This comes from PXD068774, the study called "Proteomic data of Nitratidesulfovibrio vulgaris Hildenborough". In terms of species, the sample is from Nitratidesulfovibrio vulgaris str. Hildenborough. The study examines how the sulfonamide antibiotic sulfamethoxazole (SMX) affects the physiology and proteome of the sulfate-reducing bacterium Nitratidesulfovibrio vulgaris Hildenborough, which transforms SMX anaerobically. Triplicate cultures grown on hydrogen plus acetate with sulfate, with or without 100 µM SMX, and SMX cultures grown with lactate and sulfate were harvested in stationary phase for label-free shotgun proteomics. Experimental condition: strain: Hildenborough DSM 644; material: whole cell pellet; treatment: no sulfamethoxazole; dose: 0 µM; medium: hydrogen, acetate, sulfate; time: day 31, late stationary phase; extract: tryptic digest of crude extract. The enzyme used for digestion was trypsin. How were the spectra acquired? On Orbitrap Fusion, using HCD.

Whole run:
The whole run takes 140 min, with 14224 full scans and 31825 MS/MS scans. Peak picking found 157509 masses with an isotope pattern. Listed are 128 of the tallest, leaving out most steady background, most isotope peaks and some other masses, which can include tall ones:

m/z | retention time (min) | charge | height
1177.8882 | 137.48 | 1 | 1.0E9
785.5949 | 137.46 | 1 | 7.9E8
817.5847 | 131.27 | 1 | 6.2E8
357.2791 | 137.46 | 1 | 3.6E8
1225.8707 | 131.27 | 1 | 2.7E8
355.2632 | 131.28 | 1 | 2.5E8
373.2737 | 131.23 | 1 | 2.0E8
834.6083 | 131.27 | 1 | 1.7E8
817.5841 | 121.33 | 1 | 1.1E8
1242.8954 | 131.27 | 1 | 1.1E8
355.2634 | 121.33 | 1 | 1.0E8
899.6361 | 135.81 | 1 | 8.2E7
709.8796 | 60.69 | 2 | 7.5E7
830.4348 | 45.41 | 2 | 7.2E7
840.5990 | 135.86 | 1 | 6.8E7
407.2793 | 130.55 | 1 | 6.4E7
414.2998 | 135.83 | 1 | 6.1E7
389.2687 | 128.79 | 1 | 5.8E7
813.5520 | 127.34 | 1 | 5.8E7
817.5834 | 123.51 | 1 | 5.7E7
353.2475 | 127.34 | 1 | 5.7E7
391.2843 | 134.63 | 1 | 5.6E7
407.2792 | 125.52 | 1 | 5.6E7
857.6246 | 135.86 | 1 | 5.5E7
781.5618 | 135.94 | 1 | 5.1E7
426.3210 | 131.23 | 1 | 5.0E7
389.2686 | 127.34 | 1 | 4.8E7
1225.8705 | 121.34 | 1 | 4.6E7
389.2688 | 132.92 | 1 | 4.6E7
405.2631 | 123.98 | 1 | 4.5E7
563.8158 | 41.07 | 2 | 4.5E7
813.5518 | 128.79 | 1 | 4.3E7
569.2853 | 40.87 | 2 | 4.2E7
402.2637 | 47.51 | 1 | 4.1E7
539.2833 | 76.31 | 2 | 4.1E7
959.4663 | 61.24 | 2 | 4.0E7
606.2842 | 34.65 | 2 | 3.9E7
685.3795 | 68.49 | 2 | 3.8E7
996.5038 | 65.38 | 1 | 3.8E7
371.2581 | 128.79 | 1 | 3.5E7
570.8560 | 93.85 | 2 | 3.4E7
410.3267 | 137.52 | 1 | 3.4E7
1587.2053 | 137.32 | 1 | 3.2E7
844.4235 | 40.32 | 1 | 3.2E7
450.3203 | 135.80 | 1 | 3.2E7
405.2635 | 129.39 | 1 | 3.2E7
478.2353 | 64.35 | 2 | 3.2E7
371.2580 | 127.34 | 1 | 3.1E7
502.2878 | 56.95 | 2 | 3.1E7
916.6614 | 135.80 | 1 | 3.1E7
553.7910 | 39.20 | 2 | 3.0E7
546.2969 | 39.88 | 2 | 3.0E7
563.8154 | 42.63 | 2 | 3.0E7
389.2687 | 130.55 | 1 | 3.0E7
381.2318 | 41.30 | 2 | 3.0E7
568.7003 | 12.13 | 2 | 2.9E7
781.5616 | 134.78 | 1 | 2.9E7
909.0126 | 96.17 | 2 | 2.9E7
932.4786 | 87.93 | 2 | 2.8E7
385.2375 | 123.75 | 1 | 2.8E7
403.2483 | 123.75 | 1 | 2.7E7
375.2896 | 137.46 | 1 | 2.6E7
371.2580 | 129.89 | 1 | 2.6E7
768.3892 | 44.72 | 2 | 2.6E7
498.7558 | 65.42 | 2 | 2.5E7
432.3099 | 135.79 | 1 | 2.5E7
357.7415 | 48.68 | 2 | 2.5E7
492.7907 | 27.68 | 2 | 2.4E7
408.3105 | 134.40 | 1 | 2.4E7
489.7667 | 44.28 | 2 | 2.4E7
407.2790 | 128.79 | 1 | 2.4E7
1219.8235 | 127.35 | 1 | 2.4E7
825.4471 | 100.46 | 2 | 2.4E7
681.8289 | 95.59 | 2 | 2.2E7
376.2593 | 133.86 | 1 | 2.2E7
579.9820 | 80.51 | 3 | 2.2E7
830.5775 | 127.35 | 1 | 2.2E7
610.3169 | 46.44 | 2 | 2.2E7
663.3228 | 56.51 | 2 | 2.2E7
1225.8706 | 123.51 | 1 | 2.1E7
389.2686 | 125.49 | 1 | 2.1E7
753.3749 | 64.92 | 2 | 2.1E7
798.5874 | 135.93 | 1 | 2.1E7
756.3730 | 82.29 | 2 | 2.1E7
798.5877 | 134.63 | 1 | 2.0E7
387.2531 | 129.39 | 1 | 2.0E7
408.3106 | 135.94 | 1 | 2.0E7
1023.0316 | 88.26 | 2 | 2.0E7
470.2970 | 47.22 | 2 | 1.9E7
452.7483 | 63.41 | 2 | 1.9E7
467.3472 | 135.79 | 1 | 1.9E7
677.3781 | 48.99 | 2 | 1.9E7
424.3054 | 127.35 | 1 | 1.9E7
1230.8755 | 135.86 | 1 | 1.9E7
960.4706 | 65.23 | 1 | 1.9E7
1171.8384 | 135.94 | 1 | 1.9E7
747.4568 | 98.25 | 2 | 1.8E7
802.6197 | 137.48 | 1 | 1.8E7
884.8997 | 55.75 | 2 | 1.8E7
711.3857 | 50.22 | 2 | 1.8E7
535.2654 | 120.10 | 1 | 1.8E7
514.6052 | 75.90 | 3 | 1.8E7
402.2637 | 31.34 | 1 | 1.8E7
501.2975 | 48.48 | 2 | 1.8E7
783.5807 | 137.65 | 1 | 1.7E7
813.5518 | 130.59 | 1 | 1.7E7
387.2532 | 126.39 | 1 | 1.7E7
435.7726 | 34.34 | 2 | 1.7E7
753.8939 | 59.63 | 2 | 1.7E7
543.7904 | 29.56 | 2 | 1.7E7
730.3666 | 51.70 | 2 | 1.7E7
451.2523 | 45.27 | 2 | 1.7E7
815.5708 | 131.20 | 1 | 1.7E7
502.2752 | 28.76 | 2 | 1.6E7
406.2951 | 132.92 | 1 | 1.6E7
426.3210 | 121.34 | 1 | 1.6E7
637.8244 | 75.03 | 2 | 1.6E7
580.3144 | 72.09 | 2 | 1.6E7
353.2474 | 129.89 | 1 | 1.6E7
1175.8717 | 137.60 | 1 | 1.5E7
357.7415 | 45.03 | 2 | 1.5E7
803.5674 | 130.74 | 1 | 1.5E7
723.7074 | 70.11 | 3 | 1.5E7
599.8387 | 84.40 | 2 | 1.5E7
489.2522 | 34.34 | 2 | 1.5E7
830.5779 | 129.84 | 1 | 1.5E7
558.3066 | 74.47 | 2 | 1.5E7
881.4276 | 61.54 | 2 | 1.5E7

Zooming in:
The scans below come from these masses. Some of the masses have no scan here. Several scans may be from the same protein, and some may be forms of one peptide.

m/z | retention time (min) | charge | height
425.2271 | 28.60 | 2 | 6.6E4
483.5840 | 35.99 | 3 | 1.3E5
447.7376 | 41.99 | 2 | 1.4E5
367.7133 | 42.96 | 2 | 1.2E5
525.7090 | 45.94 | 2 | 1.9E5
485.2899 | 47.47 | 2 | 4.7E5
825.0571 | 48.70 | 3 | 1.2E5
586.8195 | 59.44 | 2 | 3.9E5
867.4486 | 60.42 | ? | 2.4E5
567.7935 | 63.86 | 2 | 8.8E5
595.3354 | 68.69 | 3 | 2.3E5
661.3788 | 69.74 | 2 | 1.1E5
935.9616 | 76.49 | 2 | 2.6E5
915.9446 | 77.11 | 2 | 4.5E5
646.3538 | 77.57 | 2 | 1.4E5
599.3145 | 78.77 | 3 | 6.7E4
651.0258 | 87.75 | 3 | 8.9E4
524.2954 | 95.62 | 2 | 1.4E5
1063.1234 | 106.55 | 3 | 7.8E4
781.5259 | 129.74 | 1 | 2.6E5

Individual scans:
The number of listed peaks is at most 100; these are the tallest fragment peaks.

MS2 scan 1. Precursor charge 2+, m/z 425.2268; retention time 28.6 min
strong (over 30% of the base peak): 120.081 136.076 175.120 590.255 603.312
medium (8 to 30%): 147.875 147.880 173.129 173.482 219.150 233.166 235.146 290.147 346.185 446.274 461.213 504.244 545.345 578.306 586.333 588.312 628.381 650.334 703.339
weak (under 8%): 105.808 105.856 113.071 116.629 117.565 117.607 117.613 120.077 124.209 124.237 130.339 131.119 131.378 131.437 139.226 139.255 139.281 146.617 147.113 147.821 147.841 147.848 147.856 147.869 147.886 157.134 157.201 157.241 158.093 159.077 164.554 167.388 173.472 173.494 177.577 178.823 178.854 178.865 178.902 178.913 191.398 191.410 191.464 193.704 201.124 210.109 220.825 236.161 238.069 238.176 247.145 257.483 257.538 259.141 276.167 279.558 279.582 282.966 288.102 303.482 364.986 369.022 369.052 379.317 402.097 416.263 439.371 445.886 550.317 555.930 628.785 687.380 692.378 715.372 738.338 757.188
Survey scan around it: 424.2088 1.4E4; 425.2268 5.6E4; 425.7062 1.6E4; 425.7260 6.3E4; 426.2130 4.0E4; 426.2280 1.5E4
Putative peptide: FVVVDDR
Certainty: more likely than not, 80%
Protein: Nitroreductase family protein (DVU_2422, Q729C9), if the peptide is right
Interpreted peaks: [(120.081, "Imm-F"), (175.120, "y1"), (603.312, "y5"), (219.150, "a2"), (290.147, "y2"), (504.244, "y4"), (158.093, "y1-NH3"), (247.145, "b2")]

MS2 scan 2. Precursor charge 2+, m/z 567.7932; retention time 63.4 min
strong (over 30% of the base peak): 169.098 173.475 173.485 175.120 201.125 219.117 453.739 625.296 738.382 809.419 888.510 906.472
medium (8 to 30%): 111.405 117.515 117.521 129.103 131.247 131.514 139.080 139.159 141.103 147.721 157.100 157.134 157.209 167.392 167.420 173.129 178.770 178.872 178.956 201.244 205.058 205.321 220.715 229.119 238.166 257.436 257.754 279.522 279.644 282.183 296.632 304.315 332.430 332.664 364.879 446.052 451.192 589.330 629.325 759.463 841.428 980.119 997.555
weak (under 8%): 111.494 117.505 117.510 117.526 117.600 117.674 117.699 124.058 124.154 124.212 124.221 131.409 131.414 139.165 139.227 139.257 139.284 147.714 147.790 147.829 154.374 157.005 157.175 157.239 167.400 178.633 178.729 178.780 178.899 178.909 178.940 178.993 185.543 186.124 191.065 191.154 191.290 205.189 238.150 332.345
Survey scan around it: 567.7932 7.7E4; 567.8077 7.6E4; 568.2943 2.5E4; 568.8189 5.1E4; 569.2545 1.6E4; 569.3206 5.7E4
Putative peptide: DLPALSTFDR
Certainty: almost certain, 99%
Protein: Cytochrome c assembly protein, putative (DVU_1462, Q72C22)
Interpreted peaks: [(738.382, "y6"), (625.296, "y5"), (906.472, "y8"), (809.419, "y7"), (453.739, "y8++"), (201.125, "a2"), (175.120, "y1"), (282.183, "LPA internal"), (229.119, "b2")]

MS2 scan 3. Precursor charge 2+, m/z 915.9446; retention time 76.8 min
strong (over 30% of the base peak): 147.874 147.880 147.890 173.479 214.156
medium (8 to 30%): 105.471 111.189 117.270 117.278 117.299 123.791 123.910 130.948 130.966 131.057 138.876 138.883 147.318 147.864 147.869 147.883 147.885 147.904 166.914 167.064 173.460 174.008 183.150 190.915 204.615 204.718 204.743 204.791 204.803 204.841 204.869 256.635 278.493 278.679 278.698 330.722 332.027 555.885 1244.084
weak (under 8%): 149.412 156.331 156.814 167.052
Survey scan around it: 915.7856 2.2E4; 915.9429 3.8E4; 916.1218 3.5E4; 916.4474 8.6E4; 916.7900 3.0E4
Putative peptide: unassigned

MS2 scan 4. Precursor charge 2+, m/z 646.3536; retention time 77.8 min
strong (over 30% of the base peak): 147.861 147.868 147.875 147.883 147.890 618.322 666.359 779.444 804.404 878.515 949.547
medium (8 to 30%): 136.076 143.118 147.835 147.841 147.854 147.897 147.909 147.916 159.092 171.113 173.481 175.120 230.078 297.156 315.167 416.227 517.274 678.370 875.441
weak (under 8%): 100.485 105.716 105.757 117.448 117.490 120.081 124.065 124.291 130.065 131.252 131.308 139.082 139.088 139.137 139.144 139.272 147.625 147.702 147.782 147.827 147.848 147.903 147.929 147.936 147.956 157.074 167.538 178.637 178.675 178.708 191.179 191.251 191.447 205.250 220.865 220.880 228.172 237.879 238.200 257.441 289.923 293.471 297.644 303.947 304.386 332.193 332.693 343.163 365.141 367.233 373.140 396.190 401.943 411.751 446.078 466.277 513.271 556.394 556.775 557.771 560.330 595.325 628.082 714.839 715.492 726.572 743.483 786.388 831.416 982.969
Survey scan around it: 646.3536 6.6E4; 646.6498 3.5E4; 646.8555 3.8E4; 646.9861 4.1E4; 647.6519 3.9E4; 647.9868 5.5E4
Putative peptide: GDGLAVIAEYKR
Certainty: almost certain, 99%
Protein: indole-3-glycerol-phosphate synthase (trpC, Q72EV0)
Interpreted peaks: [(779.444, "y6"), (949.547, "y8"), (878.515, "y7"), (666.359, "y5"), (175.120, "y1"), (230.078, "b3"), (315.167, "a4"), (136.076, "Imm-Y"), (513.271, "b6"), (466.277, "y3"), (396.190, "b5-H2O"), (560.330, "y10++"), (343.163, "b4"), (595.325, "y4")]

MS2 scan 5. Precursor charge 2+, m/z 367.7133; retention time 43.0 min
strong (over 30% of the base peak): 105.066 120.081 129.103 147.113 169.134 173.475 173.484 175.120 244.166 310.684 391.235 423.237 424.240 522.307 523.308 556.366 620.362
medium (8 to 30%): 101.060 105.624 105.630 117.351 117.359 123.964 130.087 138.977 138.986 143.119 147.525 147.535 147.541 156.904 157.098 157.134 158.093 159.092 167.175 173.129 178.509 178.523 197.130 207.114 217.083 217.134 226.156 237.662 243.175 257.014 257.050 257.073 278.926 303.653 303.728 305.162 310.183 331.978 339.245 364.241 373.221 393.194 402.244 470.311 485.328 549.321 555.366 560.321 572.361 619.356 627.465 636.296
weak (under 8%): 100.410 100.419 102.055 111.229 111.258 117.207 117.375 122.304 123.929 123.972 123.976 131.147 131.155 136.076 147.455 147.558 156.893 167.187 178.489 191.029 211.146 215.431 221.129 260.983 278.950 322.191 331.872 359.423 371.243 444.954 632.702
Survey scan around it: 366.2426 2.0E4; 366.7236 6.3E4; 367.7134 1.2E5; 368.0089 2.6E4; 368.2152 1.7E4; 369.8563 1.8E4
Putative peptide: no peptide assigned

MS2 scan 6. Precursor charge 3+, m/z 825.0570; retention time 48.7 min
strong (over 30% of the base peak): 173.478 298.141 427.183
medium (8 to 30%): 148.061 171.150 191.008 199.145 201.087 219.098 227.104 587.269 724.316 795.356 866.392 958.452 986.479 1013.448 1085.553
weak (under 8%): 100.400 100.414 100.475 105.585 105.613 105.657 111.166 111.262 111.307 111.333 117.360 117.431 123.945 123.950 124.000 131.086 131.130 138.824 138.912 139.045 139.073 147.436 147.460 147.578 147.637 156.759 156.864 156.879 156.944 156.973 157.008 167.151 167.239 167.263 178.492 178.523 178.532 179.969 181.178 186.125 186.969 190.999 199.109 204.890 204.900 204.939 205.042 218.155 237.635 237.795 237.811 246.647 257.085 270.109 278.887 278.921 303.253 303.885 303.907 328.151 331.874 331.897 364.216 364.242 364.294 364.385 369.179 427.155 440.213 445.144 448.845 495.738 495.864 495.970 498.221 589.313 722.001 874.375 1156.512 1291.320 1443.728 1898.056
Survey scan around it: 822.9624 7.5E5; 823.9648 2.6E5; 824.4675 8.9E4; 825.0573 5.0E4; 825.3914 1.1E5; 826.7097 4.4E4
Putative peptide: unidentified

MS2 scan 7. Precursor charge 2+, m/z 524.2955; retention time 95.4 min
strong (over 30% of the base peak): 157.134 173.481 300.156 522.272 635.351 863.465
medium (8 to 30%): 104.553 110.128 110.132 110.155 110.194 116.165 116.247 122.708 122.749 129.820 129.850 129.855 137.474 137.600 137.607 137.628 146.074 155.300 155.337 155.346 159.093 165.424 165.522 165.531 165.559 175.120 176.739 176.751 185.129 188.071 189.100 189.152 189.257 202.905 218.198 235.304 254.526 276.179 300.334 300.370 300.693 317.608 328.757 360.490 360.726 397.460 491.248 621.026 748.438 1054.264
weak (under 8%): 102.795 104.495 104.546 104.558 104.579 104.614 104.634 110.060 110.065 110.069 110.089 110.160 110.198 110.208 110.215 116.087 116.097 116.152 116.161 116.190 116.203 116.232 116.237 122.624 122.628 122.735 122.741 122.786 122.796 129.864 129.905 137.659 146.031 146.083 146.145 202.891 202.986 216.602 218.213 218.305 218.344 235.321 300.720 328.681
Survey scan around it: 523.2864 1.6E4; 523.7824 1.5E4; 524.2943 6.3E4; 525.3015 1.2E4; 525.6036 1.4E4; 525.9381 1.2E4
Putative peptide: ALDLLEAFR
Certainty: almost certain, 99%
Protein: CBS/transporter associated domain protein (DVU_2148, Q72A49)
Interpreted peaks: [(863.465, "y7"), (157.134, "a2"), (522.272, "y4"), (300.156, "b3"), (635.351, "y5"), (748.438, "y6"), (175.120, "y1"), (185.129, "b2")]

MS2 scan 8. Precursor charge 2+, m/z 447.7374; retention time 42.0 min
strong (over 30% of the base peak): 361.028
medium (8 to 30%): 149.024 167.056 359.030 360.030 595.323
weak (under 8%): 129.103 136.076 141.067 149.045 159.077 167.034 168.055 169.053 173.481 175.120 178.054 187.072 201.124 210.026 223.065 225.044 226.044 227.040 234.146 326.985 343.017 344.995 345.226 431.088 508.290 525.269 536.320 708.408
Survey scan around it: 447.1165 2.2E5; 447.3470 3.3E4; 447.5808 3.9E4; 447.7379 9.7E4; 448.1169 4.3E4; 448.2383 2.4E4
Putative peptide: GELSYLGR
Certainty: almost certain, 99%
Protein: indole-3-glycerol-phosphate synthase (trpC, Q72EV0)
Interpreted peaks: [(595.323, "y5"), (708.408, "y6"), (187.072, "b2"), (159.077, "a2"), (508.290, "y4"), (136.076, "Imm-Y"), (175.120, "y1"), (345.226, "y3")]

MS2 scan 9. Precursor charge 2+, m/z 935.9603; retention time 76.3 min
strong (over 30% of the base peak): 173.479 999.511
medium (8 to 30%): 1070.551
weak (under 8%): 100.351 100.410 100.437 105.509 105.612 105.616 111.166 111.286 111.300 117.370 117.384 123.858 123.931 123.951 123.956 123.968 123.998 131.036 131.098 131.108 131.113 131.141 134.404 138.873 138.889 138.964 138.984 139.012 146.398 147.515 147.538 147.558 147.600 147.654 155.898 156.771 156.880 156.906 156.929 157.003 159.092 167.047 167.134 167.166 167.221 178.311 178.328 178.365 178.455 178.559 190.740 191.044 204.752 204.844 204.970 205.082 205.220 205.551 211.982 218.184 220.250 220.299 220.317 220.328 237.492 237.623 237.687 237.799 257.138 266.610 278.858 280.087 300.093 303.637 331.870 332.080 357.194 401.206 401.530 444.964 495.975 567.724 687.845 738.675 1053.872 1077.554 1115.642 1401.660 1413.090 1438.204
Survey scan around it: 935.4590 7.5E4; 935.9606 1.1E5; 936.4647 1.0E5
Putative peptide: VAWLDSEAPQEDIIER
Certainty: about even, 40%
Protein: CBS/transporter associated domain protein (DVU_2148, Q72A49), if the peptide is right
Interpreted peaks: [(999.511, "y8"), (1070.551, "y9"), (357.194, "b3"), (1401.660, "y12"), (159.092, "Imm-W")]

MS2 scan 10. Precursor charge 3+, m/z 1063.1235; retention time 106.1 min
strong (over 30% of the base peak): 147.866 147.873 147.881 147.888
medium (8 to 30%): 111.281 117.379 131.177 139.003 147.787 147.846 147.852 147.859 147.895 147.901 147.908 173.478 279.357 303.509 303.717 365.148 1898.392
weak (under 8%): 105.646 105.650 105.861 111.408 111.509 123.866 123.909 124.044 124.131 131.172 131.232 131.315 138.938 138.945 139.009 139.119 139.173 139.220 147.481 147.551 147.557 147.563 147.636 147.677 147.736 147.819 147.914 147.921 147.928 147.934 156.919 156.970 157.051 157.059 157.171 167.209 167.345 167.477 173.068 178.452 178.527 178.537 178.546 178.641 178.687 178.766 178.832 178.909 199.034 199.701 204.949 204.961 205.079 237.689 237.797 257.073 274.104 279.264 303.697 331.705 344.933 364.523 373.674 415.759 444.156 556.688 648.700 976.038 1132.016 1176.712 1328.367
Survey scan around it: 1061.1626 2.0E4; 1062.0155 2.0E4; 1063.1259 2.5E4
Putative peptide: unassigned

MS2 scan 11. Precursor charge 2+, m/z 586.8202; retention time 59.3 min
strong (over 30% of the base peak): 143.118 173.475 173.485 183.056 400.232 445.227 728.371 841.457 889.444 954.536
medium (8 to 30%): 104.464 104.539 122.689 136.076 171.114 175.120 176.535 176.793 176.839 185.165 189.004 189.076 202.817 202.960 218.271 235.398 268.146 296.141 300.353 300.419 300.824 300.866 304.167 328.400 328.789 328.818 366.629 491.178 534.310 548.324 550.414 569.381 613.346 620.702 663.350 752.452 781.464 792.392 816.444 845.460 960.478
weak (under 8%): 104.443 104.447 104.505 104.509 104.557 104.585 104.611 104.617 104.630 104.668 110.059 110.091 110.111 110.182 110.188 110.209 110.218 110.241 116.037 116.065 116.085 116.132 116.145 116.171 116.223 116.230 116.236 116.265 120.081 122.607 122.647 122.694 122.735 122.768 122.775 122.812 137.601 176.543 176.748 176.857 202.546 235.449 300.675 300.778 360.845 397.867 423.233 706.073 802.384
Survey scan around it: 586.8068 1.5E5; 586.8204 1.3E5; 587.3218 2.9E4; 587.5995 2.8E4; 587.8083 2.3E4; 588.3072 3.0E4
Putative peptide: IGLPEDIPYR
Certainty: almost certain, 99%
Protein: Glycosyl transferase, group 1 family protein (DVU_1061, Q72D68)
Interpreted peaks: [(889.444, "y7"), (445.227, "y7++"), (143.118, "a2"), (136.076, "Imm-Y"), (792.392, "y6"), (663.350, "y5"), (171.114, "b2"), (548.324, "y4"), (175.120, "y1")]

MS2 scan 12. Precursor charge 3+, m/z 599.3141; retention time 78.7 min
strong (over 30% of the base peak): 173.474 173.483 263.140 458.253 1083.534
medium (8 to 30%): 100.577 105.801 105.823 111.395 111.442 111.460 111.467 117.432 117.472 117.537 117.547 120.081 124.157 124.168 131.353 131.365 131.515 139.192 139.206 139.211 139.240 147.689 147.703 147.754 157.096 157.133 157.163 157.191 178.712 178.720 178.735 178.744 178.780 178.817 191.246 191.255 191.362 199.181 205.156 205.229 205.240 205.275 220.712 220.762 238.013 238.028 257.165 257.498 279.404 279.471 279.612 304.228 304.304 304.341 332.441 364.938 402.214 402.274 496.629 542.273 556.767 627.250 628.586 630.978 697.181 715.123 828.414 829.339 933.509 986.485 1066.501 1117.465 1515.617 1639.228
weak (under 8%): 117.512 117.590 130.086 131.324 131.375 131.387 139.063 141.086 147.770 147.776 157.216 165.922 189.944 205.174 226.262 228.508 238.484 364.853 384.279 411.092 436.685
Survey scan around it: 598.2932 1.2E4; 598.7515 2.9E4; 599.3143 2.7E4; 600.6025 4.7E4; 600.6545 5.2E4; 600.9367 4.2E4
Putative peptide: LLAAAMAAPSAGNAQPWR
Certainty: about even, 60%
Protein: Nitroreductase family protein (DVU_2422, Q729C9), if the peptide is right
Interpreted peaks: [(1083.534, "y10"), (458.253, "y3"), (199.181, "a2"), (828.414, "y7"), (542.273, "y10++"), (986.485, "y9")]

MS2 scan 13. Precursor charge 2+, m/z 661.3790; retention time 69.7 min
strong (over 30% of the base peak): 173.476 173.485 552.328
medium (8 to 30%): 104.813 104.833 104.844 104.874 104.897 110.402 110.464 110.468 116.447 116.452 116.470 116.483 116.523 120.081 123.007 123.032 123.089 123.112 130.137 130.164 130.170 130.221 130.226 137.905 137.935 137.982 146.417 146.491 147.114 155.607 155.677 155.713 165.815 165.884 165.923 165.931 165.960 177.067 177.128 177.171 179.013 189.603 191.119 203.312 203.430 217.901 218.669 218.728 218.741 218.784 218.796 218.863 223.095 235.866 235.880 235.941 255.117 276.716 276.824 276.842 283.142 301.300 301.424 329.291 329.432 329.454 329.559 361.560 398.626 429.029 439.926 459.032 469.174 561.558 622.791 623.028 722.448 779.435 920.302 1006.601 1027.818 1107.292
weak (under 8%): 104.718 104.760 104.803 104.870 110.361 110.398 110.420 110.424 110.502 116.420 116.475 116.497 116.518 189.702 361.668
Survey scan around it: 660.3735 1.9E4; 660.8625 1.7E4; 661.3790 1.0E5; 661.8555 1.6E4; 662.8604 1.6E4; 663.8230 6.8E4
Putative peptide: FAPGQVTYVLVK
Certainty: more likely than not, 70%
Protein: ABC transporter, permease protein, putative (DVUA0023, Q72WR6), if the peptide is right
Interpreted peaks: [(552.328, "y10++"), (120.081, "Imm-F"), (1006.601, "y9"), (722.448, "y6"), (147.114, "y1"), (191.119, "a2")]

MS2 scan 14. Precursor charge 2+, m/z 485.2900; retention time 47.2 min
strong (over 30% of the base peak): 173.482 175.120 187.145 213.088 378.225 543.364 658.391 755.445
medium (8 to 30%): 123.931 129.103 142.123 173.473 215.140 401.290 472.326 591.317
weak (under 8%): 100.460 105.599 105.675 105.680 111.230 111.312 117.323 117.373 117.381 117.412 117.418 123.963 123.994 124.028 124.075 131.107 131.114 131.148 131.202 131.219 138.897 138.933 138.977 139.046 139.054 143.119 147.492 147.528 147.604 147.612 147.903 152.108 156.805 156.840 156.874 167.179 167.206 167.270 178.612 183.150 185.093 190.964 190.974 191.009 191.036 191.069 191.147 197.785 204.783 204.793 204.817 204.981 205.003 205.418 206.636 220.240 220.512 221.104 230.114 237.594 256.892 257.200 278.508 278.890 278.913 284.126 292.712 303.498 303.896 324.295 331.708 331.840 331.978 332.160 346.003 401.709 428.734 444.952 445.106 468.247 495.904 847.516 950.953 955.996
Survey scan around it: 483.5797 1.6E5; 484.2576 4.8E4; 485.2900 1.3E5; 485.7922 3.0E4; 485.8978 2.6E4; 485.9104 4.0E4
Putative peptide: LTPDAALLR
Certainty: almost certain, 99%
Protein: indole-3-glycerol-phosphate synthase (trpC, Q72EV0)
Interpreted peaks: [(658.391, "y6"), (755.445, "y7"), (543.364, "y5"), (378.225, "y7++"), (187.145, "a2"), (175.120, "y1"), (213.088, "PD internal"), (472.326, "y4"), (215.140, "b2"), (401.290, "y3"), (185.093, "PD-CO internal"), (284.126, "PDA internal"), (468.247, "PDAAL internal")]

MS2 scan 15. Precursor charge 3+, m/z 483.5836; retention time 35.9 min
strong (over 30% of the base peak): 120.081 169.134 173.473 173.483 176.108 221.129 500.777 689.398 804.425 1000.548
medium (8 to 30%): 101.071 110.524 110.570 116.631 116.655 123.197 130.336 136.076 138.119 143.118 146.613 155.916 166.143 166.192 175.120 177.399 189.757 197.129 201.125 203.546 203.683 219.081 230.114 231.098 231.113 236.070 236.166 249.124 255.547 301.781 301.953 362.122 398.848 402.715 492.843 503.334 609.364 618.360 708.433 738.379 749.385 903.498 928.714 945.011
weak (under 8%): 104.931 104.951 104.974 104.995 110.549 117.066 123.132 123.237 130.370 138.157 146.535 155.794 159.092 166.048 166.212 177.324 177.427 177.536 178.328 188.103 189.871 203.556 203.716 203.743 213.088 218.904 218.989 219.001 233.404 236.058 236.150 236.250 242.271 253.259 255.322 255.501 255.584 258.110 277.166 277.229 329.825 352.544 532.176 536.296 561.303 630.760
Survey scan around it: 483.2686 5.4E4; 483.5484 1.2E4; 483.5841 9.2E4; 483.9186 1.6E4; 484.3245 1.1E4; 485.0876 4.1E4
Putative peptide: FTEAPVDADTVKR
Certainty: almost certain, 99%
Protein: Nitroreductase family protein (DVU_2422, Q729C9)
Interpreted peaks: [(120.081, "Imm-F"), (804.425, "y7"), (500.777, "y9++"), (221.129, "a2"), (1000.548, "y9"), (689.398, "y6"), (903.498, "y8"), (175.120, "y1"), (618.360, "y5"), (231.113, "b2-H2O"), (503.334, "y4"), (402.715, "y7++"), (249.124, "b2"), (536.296, "y10++")]

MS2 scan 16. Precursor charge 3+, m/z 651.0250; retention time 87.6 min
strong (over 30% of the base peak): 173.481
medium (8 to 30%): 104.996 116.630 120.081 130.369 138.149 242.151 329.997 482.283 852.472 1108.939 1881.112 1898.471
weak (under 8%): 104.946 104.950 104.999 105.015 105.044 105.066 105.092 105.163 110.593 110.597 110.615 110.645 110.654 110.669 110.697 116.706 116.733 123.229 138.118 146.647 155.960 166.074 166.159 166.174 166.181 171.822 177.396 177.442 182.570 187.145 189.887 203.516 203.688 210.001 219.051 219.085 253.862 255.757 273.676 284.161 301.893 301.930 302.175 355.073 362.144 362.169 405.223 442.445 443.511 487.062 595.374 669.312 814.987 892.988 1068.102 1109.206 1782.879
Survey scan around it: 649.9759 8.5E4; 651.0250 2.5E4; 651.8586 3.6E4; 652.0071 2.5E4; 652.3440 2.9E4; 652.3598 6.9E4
Putative peptide: no peptide assigned

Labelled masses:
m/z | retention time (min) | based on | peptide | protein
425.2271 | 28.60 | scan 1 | FVVVDDR (uncertain) | Nitroreductase family protein (Q729C9), if the peptide is right
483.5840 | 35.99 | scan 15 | FTEAPVDADTVKR | Nitroreductase family protein (Q729C9)
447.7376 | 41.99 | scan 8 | GELSYLGR | trpC
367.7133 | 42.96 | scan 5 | unassigned | -
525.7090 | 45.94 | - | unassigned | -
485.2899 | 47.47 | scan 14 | LTPDAALLR | trpC
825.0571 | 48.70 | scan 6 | unassigned | -
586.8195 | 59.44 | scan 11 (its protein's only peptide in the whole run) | IGLPEDIPYR | Glycosyl transferase, group 1 family protein (Q72D68) (rests on one peptide)
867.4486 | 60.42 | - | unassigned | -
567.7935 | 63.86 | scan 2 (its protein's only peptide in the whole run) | DLPALSTFDR | Cytochrome c assembly protein, putative (Q72C22) (rests on one peptide)
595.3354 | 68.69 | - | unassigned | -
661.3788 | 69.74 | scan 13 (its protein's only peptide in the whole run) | FAPGQVTYVLVK (uncertain) | ABC transporter, permease protein, putative (Q72WR6), if the peptide is right (rests on one peptide)
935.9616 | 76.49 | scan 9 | VAWLDSEAPQEDIIER (only a guess) | CBS/transporter associated domain protein (Q72A49), if the peptide is right
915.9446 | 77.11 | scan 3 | unassigned | -
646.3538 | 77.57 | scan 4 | GDGLAVIAEYKR | trpC
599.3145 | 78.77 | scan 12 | LLAAAMAAPSAGNAQPWR (uncertain) | Nitroreductase family protein (Q729C9), if the peptide is right
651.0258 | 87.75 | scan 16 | unassigned | -
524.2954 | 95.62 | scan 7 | ALDLLEAFR | CBS/transporter associated domain protein (Q72A49)
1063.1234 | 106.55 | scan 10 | unassigned | -
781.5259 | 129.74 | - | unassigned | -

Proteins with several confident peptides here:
- Scans 4, 8 and 14: 3 peptides of indole-3-glycerol-phosphate synthase (trpC, Q72EV0). These scans cover residues 42-53, 93-100 and 137-145 of its 257 residues.